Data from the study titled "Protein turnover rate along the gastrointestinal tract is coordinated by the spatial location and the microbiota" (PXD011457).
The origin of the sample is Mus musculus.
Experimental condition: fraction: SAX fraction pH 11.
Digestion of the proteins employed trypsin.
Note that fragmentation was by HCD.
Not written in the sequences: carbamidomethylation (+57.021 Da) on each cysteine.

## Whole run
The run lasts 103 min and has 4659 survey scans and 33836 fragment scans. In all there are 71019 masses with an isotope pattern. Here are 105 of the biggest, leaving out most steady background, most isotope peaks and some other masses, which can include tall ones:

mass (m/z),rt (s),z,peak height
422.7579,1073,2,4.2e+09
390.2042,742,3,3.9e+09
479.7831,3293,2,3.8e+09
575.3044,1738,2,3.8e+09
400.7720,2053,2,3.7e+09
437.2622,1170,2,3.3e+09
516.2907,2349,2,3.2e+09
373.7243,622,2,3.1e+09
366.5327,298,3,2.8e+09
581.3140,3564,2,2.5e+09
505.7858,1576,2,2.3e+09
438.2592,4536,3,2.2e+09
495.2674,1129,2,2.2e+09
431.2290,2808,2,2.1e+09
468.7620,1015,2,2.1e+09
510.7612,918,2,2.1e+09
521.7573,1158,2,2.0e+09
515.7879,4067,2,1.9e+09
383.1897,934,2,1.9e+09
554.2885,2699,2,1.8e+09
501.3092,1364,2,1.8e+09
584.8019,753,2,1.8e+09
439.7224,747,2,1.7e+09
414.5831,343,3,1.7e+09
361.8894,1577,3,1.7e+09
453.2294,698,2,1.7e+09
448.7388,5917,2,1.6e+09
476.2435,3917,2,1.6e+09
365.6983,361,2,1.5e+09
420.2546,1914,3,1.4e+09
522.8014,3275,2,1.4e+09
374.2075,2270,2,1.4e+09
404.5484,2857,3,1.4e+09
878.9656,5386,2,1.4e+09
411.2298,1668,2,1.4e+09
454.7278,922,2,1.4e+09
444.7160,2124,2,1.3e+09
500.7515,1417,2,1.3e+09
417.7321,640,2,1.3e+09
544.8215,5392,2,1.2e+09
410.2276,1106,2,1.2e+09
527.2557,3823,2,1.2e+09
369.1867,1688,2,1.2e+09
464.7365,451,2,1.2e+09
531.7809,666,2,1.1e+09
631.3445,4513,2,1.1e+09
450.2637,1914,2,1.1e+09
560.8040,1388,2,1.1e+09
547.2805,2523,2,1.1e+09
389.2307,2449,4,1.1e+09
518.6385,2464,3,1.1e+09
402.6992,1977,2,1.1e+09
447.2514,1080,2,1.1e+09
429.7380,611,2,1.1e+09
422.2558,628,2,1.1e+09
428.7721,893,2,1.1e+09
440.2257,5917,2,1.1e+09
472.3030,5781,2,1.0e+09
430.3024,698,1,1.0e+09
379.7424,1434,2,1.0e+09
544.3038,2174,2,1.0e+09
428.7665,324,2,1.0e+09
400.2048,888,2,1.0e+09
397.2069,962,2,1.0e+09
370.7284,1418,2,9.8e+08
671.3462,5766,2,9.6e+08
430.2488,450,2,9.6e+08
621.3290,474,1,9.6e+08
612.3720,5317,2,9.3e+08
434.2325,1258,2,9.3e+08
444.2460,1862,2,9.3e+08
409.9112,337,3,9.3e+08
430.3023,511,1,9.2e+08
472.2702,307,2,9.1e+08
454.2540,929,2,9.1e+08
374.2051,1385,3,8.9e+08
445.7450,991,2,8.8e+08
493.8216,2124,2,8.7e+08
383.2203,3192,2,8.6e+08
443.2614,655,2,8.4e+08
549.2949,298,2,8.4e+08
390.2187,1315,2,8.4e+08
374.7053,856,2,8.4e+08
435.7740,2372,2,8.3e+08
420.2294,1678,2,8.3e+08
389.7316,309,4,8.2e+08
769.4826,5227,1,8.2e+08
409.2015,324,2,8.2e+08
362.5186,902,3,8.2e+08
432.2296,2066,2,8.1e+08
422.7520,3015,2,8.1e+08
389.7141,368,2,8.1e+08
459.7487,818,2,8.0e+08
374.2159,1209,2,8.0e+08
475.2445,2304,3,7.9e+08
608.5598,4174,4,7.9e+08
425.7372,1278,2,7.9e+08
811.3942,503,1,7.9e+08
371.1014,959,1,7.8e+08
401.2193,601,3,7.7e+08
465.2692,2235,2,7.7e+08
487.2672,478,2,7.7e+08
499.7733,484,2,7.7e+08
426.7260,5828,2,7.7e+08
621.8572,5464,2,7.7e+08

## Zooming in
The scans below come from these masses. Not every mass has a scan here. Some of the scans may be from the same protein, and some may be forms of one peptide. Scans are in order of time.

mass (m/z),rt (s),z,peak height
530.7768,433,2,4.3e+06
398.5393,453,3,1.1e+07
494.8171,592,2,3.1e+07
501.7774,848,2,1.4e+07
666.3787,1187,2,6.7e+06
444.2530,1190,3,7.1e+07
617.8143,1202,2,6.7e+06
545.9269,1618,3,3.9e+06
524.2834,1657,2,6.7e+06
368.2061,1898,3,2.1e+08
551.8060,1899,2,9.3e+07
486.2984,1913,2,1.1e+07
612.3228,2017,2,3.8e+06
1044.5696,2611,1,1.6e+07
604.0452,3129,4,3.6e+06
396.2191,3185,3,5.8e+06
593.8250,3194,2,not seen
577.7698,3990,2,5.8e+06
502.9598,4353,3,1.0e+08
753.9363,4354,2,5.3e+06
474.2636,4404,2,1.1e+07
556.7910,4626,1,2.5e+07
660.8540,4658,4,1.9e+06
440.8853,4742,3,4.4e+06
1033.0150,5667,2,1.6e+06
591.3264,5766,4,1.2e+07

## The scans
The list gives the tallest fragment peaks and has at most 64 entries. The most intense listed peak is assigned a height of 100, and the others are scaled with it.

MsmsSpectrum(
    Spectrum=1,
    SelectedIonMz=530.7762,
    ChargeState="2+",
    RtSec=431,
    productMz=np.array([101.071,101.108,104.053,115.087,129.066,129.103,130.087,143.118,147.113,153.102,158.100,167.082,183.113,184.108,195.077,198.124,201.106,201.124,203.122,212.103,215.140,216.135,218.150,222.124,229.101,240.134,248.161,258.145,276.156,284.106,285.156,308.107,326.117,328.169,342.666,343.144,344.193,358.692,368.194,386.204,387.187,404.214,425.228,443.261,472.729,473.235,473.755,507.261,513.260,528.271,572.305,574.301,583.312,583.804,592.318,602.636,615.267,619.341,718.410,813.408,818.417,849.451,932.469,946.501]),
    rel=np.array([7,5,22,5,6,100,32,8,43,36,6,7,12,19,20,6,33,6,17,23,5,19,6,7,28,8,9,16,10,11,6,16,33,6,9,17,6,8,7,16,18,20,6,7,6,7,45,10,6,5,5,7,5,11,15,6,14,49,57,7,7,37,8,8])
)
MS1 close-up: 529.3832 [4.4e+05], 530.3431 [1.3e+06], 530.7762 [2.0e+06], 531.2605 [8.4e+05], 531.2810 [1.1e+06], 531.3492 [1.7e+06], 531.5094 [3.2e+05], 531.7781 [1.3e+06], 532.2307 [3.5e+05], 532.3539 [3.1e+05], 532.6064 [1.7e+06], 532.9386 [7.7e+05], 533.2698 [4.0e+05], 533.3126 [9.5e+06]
Annotated peaks: {"imm Q": 101.071, "imm K": 101.108, "imm M": 104.053, "y1-H2O": 129.103, "y1-NH3": 130.087, "y1": 147.113, "a2": 184.108, "b2-NH3": 195.077, "int. SK-H2O": 198.124, "int. PM-CO": 201.106, "b2": 212.103, "int. SK": 216.135, "int. PM": 229.101, "y2-H2O": 258.145, "y2": 276.156, "b3-NH3": 326.117, "int. PMV": 328.169, "b3": 343.144, "int. SKQ": 344.193, "y3-H2O": 386.204, "y3-NH3": 387.187, "y3": 404.214, "y7 2+": 425.228, "int. VSKQ": 443.261, "int. SKQE": 473.235, "y8 2+": 473.755, "y5": 619.341, "y6": 718.410, "y7": 849.451, "y8": 946.501}
Matches:
1. NPMVSKQEK 99%

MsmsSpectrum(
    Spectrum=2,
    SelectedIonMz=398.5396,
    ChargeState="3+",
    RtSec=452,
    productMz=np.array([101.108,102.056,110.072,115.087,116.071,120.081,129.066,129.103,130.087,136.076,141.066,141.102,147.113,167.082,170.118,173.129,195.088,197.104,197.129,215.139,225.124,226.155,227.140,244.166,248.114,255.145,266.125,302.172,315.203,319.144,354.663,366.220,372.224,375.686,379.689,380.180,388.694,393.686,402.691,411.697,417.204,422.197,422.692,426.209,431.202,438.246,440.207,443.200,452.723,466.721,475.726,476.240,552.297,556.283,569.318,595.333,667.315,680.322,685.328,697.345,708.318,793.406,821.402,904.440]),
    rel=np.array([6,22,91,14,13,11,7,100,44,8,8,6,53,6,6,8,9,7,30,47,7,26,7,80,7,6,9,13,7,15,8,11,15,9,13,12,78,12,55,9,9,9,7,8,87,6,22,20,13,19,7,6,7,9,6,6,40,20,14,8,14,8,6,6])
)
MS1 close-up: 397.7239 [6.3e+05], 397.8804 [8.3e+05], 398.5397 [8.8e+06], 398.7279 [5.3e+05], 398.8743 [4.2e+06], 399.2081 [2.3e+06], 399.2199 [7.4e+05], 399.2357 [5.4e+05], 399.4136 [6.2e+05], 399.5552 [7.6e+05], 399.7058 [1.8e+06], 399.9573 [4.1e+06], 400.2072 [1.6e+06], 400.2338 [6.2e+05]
Annotated peaks: {"imm K": 101.108, "a1": 102.056, "imm H": 110.072, "int. GA": 129.066, "y1-H2O": 129.103, "y1-NH3": 130.087, "y1": 147.113, "int. HG": 195.088, "a2": 215.139, "b2-H2O": 225.124, "y2-H2O": 226.155, "y2-NH3": 227.140, "y2": 244.166, "y5 2+": 255.145, "int. HGA": 266.125, "y3": 315.203, "y4": 372.224, "b7-H2O 2+": 402.691, "b7 2+": 411.697, "b8-H2O 2+": 431.202, "b4-H2O": 438.246, "b8 2+": 440.207, "int. GRND": 443.200, "b9-H2O 2+": 466.721, "b9 2+": 475.726, "y9 2+": 476.240, "b6-H2O": 667.315, "b6": 685.328}
Matches:
1. ELGRNDHGAPK 99%

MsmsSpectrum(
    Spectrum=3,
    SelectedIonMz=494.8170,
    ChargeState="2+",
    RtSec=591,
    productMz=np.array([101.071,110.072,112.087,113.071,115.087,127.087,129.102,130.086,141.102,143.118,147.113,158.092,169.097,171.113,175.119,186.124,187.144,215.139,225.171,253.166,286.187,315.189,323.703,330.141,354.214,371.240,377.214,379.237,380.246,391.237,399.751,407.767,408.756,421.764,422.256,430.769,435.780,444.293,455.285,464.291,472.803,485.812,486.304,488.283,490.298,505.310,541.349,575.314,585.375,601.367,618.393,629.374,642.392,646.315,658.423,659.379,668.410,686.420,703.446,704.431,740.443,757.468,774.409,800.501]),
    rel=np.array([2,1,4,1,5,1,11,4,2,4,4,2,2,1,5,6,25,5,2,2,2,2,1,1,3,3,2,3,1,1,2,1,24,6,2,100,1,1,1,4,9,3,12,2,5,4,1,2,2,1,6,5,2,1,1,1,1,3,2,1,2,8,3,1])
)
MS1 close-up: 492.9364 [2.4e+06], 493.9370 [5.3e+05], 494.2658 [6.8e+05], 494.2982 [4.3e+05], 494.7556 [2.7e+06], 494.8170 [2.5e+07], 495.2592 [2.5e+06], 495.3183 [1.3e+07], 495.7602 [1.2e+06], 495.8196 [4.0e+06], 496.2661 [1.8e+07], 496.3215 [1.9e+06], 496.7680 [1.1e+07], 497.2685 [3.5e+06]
Annotated peaks: {"imm R-NH3": 112.087, "y1-H2O": 129.102, "y1-NH3": 130.086, "y1": 147.113, "a2": 187.144, "b2": 215.139, "y2-NH3": 286.187, "b3-NH3": 354.214, "b3": 371.240, "y6-NH3 2+": 379.237, "b7 2+": 421.764, "y7-NH3 2+": 435.780, "y7 2+": 444.293, "precursor-H2O 2+": 485.812, "precursor-NH3 2+": 486.304, "y4-NH3": 488.283, "y4": 505.310, "b5": 585.375, "y5-NH3": 601.367, "y5": 618.393, "a6": 658.423, "b6-H2O": 668.410, "b6": 686.420, "y6-NH3": 757.468}
Matches:
1. TLRITTRK 99%

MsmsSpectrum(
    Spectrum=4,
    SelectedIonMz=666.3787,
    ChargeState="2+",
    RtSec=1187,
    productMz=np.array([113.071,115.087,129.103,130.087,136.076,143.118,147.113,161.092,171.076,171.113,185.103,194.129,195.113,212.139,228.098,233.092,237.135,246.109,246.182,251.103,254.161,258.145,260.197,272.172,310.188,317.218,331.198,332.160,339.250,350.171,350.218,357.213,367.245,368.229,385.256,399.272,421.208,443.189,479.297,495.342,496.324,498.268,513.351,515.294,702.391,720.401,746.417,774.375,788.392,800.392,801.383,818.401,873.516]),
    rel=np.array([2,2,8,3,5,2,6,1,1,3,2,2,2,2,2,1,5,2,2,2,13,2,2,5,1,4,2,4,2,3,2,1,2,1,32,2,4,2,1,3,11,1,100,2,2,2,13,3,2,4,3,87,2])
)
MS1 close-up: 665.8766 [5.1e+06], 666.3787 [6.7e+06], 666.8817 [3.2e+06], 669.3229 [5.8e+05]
Annotated peaks: {"y1-H2O": 129.103, "y1-NH3": 130.087, "int. GL-CO": 143.118, "y1": 147.113, "a2": 161.092, "b2-H2O": 171.076, "int. GL": 171.113, "b3-H2O": 228.098, "b3": 246.109, "int. PR": 254.161, "y2": 260.197, "int. PRL": 367.245, "y3-NH3": 399.272, "y4-H2O": 495.342, "y4-NH3": 496.324, "b5-NH3": 498.268, "y4": 513.351, "b5": 515.294, "b8-H2O": 800.392, "b8": 818.401}
Matches:
1. STGLRTSDPRLK picked at isotope +1 90%

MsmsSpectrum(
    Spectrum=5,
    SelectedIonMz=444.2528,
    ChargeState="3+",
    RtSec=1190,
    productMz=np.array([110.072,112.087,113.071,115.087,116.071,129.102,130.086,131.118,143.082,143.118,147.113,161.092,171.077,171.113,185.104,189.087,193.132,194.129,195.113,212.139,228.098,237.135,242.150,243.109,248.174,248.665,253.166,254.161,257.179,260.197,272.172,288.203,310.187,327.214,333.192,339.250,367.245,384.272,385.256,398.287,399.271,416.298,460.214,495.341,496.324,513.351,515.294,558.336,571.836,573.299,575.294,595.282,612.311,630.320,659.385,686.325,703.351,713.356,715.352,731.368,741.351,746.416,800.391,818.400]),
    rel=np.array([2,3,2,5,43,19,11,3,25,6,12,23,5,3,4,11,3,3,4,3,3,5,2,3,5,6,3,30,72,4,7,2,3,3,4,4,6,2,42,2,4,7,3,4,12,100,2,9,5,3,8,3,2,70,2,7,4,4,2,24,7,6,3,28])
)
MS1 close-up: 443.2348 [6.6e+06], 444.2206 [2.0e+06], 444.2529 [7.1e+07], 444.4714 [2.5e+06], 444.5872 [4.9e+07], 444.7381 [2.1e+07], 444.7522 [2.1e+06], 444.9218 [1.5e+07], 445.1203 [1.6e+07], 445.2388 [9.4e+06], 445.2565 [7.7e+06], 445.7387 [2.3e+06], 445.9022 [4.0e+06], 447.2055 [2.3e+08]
Annotated peaks: {"imm R-NH3": 112.087, "y1-H2O": 129.102, "y1-NH3": 130.086, "int. GL-CO": 143.118, "y1": 147.113, "a2": 161.092, "b2-H2O": 171.077, "int. GL": 171.113, "b2": 189.087, "b3-H2O": 228.098, "y4-NH3 2+": 248.665, "int. PR": 254.161, "y4 2+": 257.179, "y2": 260.197, "int. GLR": 327.214, "int. PRL": 367.245, "y3-H2O": 398.287, "y3-NH3": 399.271, "y3": 416.298, "int. RTSD": 460.214, "y4-H2O": 495.341, "y4-NH3": 496.324, "y4": 513.351, "b5": 515.294, "y10 2+": 571.836, "b8-H2O": 800.391, "b8": 818.400}
Matches:
1. STGLRTSDPRLK 99%

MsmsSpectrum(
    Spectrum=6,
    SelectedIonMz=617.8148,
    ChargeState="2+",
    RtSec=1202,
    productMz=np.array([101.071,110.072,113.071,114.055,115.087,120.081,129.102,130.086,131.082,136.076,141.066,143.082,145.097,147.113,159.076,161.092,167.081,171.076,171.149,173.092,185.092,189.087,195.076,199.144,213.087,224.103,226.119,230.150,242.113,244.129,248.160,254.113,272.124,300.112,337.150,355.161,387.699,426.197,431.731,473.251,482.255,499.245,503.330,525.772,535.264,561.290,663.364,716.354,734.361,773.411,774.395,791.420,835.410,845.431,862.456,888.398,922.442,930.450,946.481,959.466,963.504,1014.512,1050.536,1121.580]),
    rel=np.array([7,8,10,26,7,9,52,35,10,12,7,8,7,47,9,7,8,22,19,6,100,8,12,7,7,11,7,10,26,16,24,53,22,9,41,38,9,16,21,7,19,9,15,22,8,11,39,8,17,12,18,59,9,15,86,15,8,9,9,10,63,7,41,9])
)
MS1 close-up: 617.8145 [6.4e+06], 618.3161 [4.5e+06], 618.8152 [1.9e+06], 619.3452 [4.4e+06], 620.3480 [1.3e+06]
Annotated peaks: {"imm Q": 101.071, "b1": 114.055, "y1-H2O": 129.102, "y1-NH3": 130.086, "int. AS-CO": 131.082, "int. AS-H2O": 141.066, "int. TA-CO": 145.097, "y1": 147.113, "int. AS": 159.076, "int. ST-CO": 161.092, "b2-H2O": 167.081, "int. ST-H2O": 171.076, "int. TA": 173.092, "b2": 185.092, "int. ST": 189.087, "y2-H2O": 230.150, "a3": 244.129, "y2": 248.160, "b3-H2O": 254.113, "b3": 272.124, "b4-H2O": 355.161, "y6-NH3 2+": 387.699, "b5-H2O": 426.197, "y7 2+": 431.731, "y8-H2O 2+": 473.251, "y8 2+": 482.255, "y4": 503.330, "y9 2+": 525.772, "y10 2+": 561.290, "y5": 663.364, "y6-H2O": 773.411, "y6-NH3": 774.395, "y6": 791.420, "y7-NH3": 845.431, "y7": 862.456, "b8": 888.398, "y8-NH3": 946.481, "y8": 963.504, "y9": 1050.536, "y10": 1121.580}
Matches:
1. (ac)-AASTAQCRVTK 99%

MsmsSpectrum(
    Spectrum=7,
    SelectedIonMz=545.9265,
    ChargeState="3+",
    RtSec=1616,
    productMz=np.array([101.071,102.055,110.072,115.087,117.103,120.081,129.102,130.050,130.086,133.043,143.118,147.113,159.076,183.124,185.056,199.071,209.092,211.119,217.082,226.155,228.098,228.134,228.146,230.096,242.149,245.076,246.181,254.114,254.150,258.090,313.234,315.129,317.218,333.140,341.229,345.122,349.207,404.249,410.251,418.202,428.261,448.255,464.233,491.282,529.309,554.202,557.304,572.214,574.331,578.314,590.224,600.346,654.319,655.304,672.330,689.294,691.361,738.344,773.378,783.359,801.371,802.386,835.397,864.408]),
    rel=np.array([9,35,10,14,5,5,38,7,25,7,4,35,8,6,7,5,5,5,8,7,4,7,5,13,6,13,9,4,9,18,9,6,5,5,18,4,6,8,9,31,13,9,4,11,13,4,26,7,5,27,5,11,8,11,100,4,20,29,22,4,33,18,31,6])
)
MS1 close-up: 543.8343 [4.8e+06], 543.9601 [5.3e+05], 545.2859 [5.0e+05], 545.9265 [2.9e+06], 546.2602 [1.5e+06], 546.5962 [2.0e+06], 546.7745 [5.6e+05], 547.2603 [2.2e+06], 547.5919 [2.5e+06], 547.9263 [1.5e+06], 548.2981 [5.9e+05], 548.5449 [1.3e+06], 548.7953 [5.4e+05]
Annotated peaks: {"imm E": 102.055, "y1-H2O": 129.102, "y1-NH3": 130.086, "imm C(cam)": 133.043, "y1": 147.113, "int. SA": 159.076, "int. SE-H2O": 199.071, "b2-NH3": 211.119, "int. SE": 217.082, "b2": 228.146, "int. PC-CO": 230.096, "int. ED": 245.076, "y2": 246.181, "int. PC": 258.090, "a3": 313.234, "y3": 317.218, "int. SSSA": 333.140, "b3": 341.229, "int. PCS": 345.122, "y4": 404.249, "b4-H2O": 410.251, "y8 2+": 418.202, "b4": 428.261, "y5": 491.282, "a5": 529.309, "b5": 557.304, "y6": 578.314, "int. PCSSSA": 590.224, "b6-H2O": 654.319, "b6-NH3": 655.304, "b6": 672.330, "y7": 738.344, "a7": 773.378, "b7-H2O": 783.359, "b7": 801.371, "y8": 835.397}
Matches:
1. RALSEDEPCSSSAVK 99%

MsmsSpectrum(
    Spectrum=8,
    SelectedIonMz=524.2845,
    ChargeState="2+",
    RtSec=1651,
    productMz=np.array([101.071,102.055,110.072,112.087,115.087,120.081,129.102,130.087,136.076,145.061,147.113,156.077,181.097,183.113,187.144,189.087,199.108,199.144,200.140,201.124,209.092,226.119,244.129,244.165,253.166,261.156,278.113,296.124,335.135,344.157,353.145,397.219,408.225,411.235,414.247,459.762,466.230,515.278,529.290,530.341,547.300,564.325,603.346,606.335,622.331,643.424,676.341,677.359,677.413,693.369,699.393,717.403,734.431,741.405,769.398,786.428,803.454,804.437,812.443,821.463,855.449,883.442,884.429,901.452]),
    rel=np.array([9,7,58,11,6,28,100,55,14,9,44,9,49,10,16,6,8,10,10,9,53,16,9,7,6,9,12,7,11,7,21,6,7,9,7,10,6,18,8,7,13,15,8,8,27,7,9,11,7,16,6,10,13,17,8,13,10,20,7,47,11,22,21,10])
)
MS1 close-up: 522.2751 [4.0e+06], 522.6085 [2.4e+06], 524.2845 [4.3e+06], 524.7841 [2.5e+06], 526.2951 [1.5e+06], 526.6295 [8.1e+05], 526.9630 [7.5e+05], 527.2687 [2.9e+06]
Annotated peaks: {"a1": 102.055, "imm R-NH3": 112.087, "imm F": 120.081, "y1-H2O": 129.102, "y1-NH3": 130.087, "int. SG": 145.061, "y1": 147.113, "a2": 199.108, "b2-H2O": 209.092, "y2-NH3": 244.129, "y2": 261.156, "b3-H2O": 296.124, "b4-H2O": 353.145, "y3": 408.225, "y7 2+": 411.235, "int. SGLR": 414.247, "y8 2+": 459.762, "b5-H2O": 466.230, "precursor-H2O 2+": 515.278, "y4-NH3": 547.300, "y4": 564.325, "b6-H2O": 622.331, "y5": 677.413, "y6-NH3": 717.403, "y6": 734.431, "b7-H2O": 769.398, "y7-H2O": 803.454, "y7-NH3": 804.437, "y7": 821.463, "b8-H2O": 883.442, "b8-NH3": 884.429, "b8": 901.452}
Matches:
1. EPSGLRFNK 99%

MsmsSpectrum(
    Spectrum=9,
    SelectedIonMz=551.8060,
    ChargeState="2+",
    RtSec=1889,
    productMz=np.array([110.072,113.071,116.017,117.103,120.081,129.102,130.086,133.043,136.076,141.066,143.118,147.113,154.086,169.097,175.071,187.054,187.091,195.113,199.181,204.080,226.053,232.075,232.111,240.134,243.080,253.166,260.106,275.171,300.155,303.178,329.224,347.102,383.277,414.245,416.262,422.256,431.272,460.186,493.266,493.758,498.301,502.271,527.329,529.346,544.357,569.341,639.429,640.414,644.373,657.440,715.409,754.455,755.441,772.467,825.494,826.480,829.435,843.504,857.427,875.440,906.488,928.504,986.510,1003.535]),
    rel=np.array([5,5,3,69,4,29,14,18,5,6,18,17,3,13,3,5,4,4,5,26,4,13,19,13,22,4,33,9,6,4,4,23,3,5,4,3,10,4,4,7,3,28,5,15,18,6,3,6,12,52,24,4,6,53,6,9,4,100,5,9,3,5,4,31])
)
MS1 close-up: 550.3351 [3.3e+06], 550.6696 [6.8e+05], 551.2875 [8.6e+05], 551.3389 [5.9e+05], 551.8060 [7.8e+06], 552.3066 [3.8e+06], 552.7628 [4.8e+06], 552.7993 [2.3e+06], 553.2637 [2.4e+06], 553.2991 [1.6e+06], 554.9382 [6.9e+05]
Annotated peaks: {"y1-H2O": 129.102, "y1-NH3": 130.086, "imm C(cam)": 133.043, "y1": 147.113, "int. CA-CO": 204.080, "int. CA": 232.075, "a2": 232.111, "b2": 260.106, "y3": 275.171, "int. ADL": 300.155, "y6 2+": 329.224, "int. CAD": 347.102, "int. LIR": 383.277, "y4-NH3": 414.245, "y8 2+": 422.256, "y4": 431.272, "int. CADL": 460.186, "y9-H2O 2+": 493.266, "y9-NH3 2+": 493.758, "int. DLIR": 498.301, "y9 2+": 502.271, "y5-NH3": 527.329, "y5": 544.357, "y6-NH3": 640.414, "y6": 657.440, "y7-H2O": 754.455, "y7-NH3": 755.441, "y7": 772.467, "y8-H2O": 825.494, "y8-NH3": 826.480, "y8": 843.504, "y9-NH3": 986.510, "y9": 1003.535}
Matches:
1. VCADLIRGAK 99%

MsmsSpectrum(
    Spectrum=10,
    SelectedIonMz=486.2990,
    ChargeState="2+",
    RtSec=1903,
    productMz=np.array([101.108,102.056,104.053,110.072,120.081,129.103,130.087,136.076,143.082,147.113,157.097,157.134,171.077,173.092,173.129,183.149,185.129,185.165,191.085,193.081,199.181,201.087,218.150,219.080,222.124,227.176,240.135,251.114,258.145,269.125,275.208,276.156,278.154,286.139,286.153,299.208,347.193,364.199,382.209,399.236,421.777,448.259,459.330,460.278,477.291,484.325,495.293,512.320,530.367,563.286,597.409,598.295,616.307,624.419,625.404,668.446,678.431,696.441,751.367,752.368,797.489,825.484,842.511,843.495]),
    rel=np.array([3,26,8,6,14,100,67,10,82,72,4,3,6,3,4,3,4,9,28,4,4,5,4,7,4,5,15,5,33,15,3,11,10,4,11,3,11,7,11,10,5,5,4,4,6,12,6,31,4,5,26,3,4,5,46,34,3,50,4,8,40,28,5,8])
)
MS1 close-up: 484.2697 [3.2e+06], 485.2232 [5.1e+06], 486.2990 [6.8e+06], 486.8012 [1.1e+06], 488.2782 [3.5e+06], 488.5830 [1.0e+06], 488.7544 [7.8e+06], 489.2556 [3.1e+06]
Annotated peaks: {"imm K": 101.108, "a1": 102.056, "y1-H2O": 129.103, "y1-NH3": 130.087, "y1": 147.113, "int. LA-CO": 157.134, "int. AE-CO": 173.092, "int. LA": 185.129, "int. LL-CO": 199.181, "int. AE": 201.087, "int. LL": 227.176, "y2-H2O": 258.145, "b2-NH3": 269.125, "y2": 276.156, "b2": 286.153, "y3": 347.193, "b3-NH3": 382.209, "b3": 399.236, "y7 2+": 421.777, "y4": 460.278, "precursor-H2O 2+": 477.291, "a4": 484.325, "b4-NH3": 495.293, "b4": 512.320, "a5": 597.409, "b5": 625.404, "a6": 668.446, "b6-H2O": 678.431, "b6": 696.441, "a7": 797.489, "b7": 825.484}
Matches:
1. ERLLLAEK 99%

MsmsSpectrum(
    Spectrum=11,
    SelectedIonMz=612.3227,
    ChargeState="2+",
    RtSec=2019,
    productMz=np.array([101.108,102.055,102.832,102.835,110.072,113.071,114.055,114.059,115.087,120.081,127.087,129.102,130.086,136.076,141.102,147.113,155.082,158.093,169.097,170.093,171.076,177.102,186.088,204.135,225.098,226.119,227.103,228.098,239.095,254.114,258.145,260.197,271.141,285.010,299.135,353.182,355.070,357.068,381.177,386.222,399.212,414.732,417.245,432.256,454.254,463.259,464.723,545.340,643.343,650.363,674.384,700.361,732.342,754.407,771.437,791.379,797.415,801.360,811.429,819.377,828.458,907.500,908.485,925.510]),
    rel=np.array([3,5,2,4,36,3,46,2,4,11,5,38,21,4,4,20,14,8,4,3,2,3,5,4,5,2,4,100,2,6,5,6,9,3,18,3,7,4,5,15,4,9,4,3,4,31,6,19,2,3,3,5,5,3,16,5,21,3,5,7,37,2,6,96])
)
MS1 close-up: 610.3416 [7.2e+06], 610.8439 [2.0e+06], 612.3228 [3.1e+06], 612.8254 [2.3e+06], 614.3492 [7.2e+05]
Annotated peaks: {"imm K": 101.108, "imm E": 102.055, "b1": 114.055, "int. PG-CO": 127.087, "y1-H2O": 129.102, "y1-NH3": 130.086, "int. AP-CO": 141.102, "y1": 147.113, "int. PG": 155.082, "int. NA-CO": 158.093, "int. AP": 169.097, "int. NA": 186.088, "int. APG": 226.119, "int. PE": 227.103, "b2": 228.098, "y2-H2O": 258.145, "a3": 271.141, "b3": 299.135, "int. PGPE": 381.177, "y6 2+": 386.222, "y7 2+": 414.732, "y3": 432.256, "y8-H2O 2+": 454.254, "y8 2+": 463.259, "y4": 545.340, "int. PGPEIR": 650.363, "y5": 674.384, "y6-NH3": 754.407, "y6": 771.437, "y7-NH3": 811.429, "y7": 828.458, "y8-H2O": 907.500, "y8-NH3": 908.485, "y8": 925.510}
Matches:
1. (ac)-ANAPGPEIREK 99%

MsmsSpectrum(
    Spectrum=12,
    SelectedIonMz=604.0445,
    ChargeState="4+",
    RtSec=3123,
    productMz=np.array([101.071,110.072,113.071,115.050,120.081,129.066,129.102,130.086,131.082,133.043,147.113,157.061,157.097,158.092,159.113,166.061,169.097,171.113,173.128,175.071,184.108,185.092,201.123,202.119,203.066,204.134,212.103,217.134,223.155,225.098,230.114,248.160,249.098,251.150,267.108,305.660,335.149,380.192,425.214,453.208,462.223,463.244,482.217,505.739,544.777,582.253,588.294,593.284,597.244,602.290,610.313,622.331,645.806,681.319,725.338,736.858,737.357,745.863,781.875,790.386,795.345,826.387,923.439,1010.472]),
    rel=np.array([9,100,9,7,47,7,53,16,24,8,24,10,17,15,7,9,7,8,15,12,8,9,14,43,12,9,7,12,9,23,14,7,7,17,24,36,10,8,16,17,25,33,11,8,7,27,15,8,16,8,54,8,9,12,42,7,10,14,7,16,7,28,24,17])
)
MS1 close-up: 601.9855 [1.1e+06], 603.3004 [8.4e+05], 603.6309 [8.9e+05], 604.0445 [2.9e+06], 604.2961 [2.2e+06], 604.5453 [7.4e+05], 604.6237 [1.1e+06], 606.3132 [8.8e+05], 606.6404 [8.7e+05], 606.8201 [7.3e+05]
Annotated peaks: {"imm Q": 101.071, "imm H": 110.072, "imm F": 120.081, "y1-H2O": 129.102, "y1-NH3": 130.086, "imm C(cam)": 133.043, "y1": 147.113, "int. SP-CO": 157.097, "int. SI-CO": 173.128, "a2": 175.071, "int. SP": 185.092, "int. SI": 201.123, "b2": 203.066, "int. LH-CO": 223.155, "int. HS": 225.098, "int. HE-H2O": 249.098, "int. LH": 251.150, "int. HE": 267.108, "y4 2+": 305.660, "int. LHE": 380.192, "a4": 425.214, "b4": 453.208, "y7 2+": 462.223, "y3": 463.244, "y8 2+": 505.739, "b5": 582.253, "y4-NH3": 593.284, "b10 2+": 602.290, "y4": 610.313, "b11 2+": 645.806, "b6": 681.319, "y5": 725.338, "b13-H2O 2+": 736.858, "b13-NH3 2+": 737.357, "b13 2+": 745.863, "y6": 826.387, "y7": 923.439, "y8": 1010.472}
Matches:
1. SDLHEVKQEHSISPTDFCRK 99%

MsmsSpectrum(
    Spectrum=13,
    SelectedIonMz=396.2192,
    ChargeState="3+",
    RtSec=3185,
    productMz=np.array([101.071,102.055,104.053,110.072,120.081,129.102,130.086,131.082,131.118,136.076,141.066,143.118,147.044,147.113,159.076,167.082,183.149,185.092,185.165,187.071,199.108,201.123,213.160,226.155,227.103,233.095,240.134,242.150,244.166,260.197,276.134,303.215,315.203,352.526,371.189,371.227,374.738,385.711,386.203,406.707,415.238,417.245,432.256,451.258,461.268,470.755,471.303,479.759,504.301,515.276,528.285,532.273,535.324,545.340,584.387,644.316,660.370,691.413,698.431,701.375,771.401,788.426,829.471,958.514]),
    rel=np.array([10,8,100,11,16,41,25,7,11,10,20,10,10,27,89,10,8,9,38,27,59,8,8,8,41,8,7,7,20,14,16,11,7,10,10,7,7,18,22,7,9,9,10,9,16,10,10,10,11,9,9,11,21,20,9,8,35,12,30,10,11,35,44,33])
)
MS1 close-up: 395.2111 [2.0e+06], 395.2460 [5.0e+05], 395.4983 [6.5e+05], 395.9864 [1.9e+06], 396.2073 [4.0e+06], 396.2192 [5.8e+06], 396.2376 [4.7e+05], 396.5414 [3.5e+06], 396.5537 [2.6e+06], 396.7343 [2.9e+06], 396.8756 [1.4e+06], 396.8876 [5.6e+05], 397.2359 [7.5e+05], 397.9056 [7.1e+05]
Annotated peaks: {"imm Q": 101.071, "imm E": 102.055, "y1-H2O": 129.102, "y1-NH3": 130.086, "y1": 147.113, "a2": 159.076, "b2": 187.071, "y2": 303.215, "y6-H2O 2+": 385.711, "y6-NH3 2+": 386.203, "y3": 432.256, "y7 2+": 451.258, "y4": 545.340, "y5": 660.370, "y6-NH3": 771.401, "y6": 788.426}
Matches:
1. DAVIQDLERK 99%
Probably co-isolated: MPEMNIRAPK (3+), giving y2 244.166, y3 315.203, y4 471.303, y5 584.387, y6 698.431, y7 829.471, y8 958.514

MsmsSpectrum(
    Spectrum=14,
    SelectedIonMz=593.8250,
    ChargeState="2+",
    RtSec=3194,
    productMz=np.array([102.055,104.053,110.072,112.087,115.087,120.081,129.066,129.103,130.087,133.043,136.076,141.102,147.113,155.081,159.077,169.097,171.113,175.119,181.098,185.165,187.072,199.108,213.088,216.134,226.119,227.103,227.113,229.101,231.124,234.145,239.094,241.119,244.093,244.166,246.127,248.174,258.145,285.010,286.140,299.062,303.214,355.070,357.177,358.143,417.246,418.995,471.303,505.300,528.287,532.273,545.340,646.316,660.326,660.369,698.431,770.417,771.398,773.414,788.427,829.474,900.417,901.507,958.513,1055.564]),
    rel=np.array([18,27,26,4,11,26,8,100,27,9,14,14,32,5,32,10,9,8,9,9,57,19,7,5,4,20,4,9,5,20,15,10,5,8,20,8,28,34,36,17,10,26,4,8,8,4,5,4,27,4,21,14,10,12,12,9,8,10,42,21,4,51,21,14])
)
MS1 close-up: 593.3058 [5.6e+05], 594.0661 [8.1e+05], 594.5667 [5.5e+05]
Same neutral mass as scan 13, in a different charge state and at about the same time. Recurring here: that scan's b2, y1, y2, y4, y5 and y6.
Annotated peaks: {"imm E": 102.055, "imm R-NH3": 112.087, "y1-H2O": 129.103, "y1-NH3": 130.087, "y1": 147.113, "a2": 159.077, "b2": 187.072, "a3": 258.145, "b3": 286.140, "y2": 303.214, "int. IQD": 357.177, "y4": 545.340, "y5": 660.369, "y6-H2O": 770.417, "y6-NH3": 771.398, "y6": 788.427, "y7": 901.507}
Matches:
1. DAVIQDLERK 99%

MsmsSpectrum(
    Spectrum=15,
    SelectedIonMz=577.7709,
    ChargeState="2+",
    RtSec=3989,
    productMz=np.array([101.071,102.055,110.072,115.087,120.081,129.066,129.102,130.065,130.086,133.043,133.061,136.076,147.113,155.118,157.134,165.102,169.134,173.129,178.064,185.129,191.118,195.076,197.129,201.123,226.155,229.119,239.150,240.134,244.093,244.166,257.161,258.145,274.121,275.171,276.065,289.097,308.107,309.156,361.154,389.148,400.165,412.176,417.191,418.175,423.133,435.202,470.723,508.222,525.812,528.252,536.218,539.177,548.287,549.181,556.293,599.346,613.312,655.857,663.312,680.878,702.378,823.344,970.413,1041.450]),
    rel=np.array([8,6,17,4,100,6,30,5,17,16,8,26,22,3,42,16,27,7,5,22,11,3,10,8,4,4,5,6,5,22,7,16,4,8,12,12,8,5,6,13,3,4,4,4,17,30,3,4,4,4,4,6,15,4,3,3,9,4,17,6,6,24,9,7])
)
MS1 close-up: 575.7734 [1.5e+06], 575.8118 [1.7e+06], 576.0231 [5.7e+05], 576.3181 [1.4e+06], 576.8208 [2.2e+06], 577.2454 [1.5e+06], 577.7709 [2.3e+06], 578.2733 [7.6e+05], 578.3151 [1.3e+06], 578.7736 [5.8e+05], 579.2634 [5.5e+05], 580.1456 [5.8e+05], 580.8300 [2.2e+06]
Annotated peaks: {"imm Q": 101.071, "imm F": 120.081, "y1-H2O": 129.102, "y1-NH3": 130.086, "imm C(cam)": 133.043, "y1": 147.113, "a2": 157.134, "b2": 185.129, "int. DI-CO": 201.123, "int. DI": 229.119, "y2-H2O": 257.161, "y2-NH3": 258.145, "int. IC": 274.121, "y2": 275.171, "int. CD": 276.065, "int. CQ": 289.097, "int. FC": 308.107, "int. CDI": 389.148, "y6 2+": 412.176, "y3-H2O": 417.191, "y3-NH3": 418.175, "int. FCD": 423.133, "y3": 435.202, "int. FCDI": 536.218, "y4": 548.287, "int. CDIC": 549.181, "y5": 663.312, "y6": 823.344, "y7": 970.413, "y8": 1041.450}
Matches:
1. LAFCDICQK 99%

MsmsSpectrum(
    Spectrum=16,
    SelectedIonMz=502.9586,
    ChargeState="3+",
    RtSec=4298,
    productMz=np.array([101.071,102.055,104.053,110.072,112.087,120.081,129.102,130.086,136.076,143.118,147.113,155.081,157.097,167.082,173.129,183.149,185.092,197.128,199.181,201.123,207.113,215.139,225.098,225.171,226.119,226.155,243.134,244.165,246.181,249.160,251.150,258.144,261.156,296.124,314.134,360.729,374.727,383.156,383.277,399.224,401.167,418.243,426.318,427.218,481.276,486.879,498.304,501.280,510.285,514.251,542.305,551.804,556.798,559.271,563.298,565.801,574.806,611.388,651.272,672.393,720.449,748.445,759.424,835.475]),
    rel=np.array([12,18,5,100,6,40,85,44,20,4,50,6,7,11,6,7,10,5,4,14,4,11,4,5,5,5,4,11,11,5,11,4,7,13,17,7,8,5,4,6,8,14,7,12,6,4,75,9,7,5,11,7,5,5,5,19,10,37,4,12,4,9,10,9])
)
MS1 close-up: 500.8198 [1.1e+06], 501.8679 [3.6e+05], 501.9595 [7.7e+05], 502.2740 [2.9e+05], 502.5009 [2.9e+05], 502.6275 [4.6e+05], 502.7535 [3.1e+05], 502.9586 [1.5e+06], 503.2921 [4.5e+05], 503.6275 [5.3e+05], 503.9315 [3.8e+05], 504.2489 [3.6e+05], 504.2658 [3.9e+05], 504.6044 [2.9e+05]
Annotated peaks: {"imm E": 102.055, "imm H": 110.072, "imm R-NH3": 112.087, "y1-H2O": 129.102, "y1-NH3": 130.086, "y1": 147.113, "int. SP-CO": 157.097, "int. SP-H2O": 167.082, "int. SP": 185.092, "int. EI-CO": 215.139, "int. HS": 225.098, "int. EI": 243.134, "y2": 246.181, "int. LH": 251.150, "int. PSE-H2O": 296.124, "int. PSE": 314.134, "b6 2+": 374.727, "b3": 383.277, "int. SPSE": 401.167, "b7 2+": 418.243, "int. PSEI": 427.218, "b4-NH3": 481.276, "b4": 498.304, "b9-H2O 2+": 501.280, "b9 2+": 510.285, "b10-H2O 2+": 565.801, "b10 2+": 574.806, "b5": 611.388, "y6": 672.393, "a6": 720.449, "b6": 748.445, "y7": 759.424, "b7": 835.475}
Matches:
1. RLIDLHSPSEIVK 99%

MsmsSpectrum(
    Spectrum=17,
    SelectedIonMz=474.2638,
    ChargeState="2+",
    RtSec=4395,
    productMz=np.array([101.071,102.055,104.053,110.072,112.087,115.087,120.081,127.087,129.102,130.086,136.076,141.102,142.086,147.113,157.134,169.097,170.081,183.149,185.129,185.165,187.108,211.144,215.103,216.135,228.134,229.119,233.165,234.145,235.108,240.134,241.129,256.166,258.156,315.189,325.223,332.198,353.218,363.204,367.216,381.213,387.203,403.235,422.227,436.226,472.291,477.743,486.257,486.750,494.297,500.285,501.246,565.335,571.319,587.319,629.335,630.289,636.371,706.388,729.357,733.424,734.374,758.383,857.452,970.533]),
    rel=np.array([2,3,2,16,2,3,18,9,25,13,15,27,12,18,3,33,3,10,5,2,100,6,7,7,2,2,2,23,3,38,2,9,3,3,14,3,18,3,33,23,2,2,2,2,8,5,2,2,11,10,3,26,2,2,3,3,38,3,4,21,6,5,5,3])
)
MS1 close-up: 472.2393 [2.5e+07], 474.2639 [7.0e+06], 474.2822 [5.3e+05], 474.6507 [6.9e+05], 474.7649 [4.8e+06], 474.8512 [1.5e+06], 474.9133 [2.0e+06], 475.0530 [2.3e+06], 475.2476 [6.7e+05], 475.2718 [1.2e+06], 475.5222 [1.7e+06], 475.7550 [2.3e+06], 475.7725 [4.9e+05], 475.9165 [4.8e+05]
Annotated peaks: {"imm F": 120.081, "y1-H2O": 129.102, "y1-NH3": 130.086, "int. PA-CO": 141.102, "y1": 147.113, "int. AL-CO": 157.134, "int. PA": 169.097, "int. AL": 185.129, "a2": 187.108, "b2": 215.103, "y2-H2O": 216.135, "y2": 234.145, "int. FS": 235.108, "int. PAA": 240.134, "int. AAL": 256.166, "int. ALF": 332.198, "int. PAAL": 353.218, "y3-H2O": 363.204, "y7 2+": 367.216, "y3": 381.213, "int. AALF": 403.235, "y4": 494.297, "int. PAALF": 500.285, "y5": 565.335, "int. PAALFS": 587.319, "y6": 636.371, "y7": 733.424}
Matches:
1. DVPAALFSK 99%

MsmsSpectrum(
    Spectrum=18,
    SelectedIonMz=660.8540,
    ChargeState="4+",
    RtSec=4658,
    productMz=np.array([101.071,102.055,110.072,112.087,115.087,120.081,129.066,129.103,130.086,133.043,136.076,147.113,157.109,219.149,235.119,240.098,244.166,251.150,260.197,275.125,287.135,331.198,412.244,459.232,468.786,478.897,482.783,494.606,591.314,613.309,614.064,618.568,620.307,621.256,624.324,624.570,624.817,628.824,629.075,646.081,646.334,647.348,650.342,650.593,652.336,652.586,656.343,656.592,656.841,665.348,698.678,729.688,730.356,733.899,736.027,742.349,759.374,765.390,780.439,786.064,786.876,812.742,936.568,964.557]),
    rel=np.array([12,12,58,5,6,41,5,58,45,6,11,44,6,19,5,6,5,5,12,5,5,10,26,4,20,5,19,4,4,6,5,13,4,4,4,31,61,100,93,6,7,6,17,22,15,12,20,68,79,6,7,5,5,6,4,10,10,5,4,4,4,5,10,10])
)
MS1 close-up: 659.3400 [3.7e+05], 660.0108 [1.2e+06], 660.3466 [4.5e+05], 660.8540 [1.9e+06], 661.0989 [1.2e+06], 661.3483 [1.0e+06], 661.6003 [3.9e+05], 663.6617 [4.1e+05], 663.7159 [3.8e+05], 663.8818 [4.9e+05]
Annotated peaks: no assignments
Matches: unassigned

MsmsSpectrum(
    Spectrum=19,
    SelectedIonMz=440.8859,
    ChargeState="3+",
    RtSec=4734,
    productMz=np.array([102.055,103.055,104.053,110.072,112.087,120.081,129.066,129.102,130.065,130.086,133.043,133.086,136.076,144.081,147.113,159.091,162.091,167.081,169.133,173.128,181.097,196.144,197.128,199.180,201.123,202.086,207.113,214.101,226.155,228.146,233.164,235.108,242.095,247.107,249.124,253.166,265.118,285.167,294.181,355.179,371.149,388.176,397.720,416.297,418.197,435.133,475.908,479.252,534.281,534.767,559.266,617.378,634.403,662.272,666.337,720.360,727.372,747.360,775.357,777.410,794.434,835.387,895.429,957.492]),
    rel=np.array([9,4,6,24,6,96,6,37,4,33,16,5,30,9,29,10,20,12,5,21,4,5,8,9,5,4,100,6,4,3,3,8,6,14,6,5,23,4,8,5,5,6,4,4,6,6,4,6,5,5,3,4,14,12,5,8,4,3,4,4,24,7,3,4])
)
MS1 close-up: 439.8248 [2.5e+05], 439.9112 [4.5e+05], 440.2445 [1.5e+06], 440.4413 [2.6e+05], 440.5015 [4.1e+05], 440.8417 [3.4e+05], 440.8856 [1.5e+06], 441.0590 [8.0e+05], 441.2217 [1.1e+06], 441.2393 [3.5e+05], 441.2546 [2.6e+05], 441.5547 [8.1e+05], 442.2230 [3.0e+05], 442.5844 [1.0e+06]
Annotated peaks: {"imm E": 102.055, "imm R-NH3": 112.087, "imm F": 120.081, "y1-H2O": 129.102, "y1-NH3": 130.086, "imm C(cam)": 133.043, "imm Y": 136.076, "y1": 147.113, "a2": 207.113, "int. AR": 228.146, "b2": 235.108, "y2": 294.181, "int. CAR": 388.176, "y6 2+": 397.720, "y7 2+": 479.252, "y8-H2O 2+": 534.767, "y5-NH3": 617.378, "y5": 634.403, "y6-NH3": 777.410, "y6": 794.434, "y7": 957.492}
Matches:
1. SFEYCARIFK 99%

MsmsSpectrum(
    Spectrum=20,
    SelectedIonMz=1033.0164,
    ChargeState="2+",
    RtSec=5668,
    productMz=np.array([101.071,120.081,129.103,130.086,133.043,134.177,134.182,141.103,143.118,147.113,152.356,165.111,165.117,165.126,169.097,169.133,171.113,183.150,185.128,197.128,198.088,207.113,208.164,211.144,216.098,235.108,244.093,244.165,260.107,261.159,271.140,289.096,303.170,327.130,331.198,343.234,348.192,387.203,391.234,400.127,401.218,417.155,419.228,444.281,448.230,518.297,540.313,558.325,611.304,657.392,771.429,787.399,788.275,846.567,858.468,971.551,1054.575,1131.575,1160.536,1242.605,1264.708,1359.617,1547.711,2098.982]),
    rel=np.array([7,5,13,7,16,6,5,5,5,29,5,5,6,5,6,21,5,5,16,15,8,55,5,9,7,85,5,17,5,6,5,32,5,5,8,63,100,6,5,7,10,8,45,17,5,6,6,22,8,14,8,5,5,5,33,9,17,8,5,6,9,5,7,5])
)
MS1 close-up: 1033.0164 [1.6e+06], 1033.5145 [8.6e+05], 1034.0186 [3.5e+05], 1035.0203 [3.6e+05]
Annotated peaks: {"imm Q": 101.071, "imm F": 120.081, "y1-H2O": 129.103, "y1-NH3": 130.086, "imm C(cam)": 133.043, "int. AV-CO": 143.118, "y1": 147.113, "int. PV-CO": 169.133, "int. AV": 171.113, "int. LA": 185.128, "int. PV": 197.128, "int. NT-H2O": 198.088, "a2": 207.113, "int. NT": 216.098, "b2": 235.108, "int. VC": 260.107, "int. FL": 261.159, "int. CQ": 289.096, "y3": 343.234, "b3": 348.192, "a4": 391.234, "b4-H2O": 401.218, "int. CQQ": 417.155, "b4": 419.228, "y4": 444.281, "b5": 518.297, "y5-H2O": 540.313, "y5": 558.325, "y6": 657.392, "y7": 771.429, "y8": 858.468, "y9": 971.551, "y10": 1131.575, "y11-NH3": 1242.605}
Matches:
1. SFLAVCQQCLSNVNTPVK 99%

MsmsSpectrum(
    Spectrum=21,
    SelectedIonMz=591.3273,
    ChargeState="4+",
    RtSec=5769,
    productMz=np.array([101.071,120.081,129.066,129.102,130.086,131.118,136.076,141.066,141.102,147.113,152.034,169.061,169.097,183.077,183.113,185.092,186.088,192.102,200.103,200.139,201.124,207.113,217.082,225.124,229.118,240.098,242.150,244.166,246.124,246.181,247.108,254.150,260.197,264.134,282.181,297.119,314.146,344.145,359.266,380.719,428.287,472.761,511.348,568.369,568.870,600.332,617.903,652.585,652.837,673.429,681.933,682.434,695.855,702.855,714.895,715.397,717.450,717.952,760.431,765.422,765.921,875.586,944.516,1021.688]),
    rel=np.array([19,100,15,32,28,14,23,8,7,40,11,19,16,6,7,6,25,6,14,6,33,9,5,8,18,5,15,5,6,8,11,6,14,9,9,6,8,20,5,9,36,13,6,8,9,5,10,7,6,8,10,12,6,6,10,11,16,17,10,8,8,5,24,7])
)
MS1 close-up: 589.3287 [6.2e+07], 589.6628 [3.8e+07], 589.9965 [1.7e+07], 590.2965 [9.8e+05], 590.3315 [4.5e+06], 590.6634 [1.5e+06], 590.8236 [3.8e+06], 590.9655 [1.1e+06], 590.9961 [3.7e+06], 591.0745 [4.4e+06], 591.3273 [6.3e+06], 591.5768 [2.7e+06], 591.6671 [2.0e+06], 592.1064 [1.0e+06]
Annotated peaks: {"imm Q": 101.071, "imm F": 120.081, "y1-H2O": 129.102, "y1-NH3": 130.086, "imm Y": 136.076, "int. PA-CO": 141.102, "y1": 147.113, "b2-NH3": 169.061, "int. PA": 169.097, "b2": 186.088, "int. AQ": 200.103, "int. TD": 217.082, "y2": 260.197, "int. PAL": 282.181, "b3-NH3": 297.119, "b3": 314.146, "y4": 428.287, "y9 2+": 511.348, "y10 2+": 568.369, "y10 2+ isotope": 568.870, "y11 2+": 617.903, "y12 2+": 681.933, "y12 2+ isotope": 682.434, "y13 2+": 717.450, "y13 2+ isotope": 717.952, "y9": 1021.688}
Matches:
1. GQQYTDSFAQVNPLRKVPALK picked at isotope +2 99%

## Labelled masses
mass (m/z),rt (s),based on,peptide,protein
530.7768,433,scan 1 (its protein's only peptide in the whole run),NPMVSKQEK,Surf6 (rests on one peptide)
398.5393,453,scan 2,ELGRNDHGAPK,Golm2
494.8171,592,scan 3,TLRITTRK,Rps20
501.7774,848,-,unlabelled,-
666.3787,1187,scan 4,STGLRTSDPRLK picked at isotope +1,Gls
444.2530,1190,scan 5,STGLRTSDPRLK,Gls
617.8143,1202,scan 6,(ac)-AASTAQCRVTK,Wiz
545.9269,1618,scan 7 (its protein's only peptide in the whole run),RALSEDEPCSSSAVK,Uhrf1 (rests on one peptide)
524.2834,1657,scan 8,EPSGLRFNK,Gls
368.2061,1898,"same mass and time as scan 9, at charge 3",VCADLIRGAK,Rps20
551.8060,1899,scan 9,VCADLIRGAK,Rps20
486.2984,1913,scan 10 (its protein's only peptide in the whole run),ERLLLAEK,Vps36 (rests on one peptide)
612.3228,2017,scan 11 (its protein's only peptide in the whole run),(ac)-ANAPGPEIREK,Kifbp (rests on one peptide)
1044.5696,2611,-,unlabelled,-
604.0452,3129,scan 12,SDLHEVKQEHSISPTDFCRK,Rhot1
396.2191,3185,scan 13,DAVIQDLERK,Palld
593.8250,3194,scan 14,DAVIQDLERK,Palld
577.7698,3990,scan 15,LAFCDICQK,Raf1
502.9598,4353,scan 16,RLIDLHSPSEIVK,Rps20
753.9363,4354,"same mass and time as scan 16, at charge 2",RLIDLHSPSEIVK,Rps20
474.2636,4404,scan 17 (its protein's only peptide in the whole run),DVPAALFSK,Pyy (rests on one peptide)
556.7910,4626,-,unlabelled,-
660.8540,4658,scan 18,unlabelled,-
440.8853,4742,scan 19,SFEYCARIFK,Rhot1
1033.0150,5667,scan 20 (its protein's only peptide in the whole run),SFLAVCQQCLSNVNTPVK,Stag1 (rests on one peptide)
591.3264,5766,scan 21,GQQYTDSFAQVNPLRKVPALK picked at isotope +2,Gstt3

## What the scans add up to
- Scans 3, 9 and 16: 3 peptides of Small ribosomal subunit protein uS10 (Rps20, P60867). These scans cover residues 35-44, 60-67 and 87-99 of its 119 residues.
- Scans 4, 5 and 8: 2 peptides of Glutaminase kidney isoform, mitochondrial (Gls, D3Z7P3). These scans cover residues 170-181 and 317-325 of its 674 residues.
- Scans 12 and 19: 2 peptides of Mitochondrial Rho GTPase 1 (Rhot1, Q8BG51). These scans cover residues 516-525 and 542-561 of its 631 residues.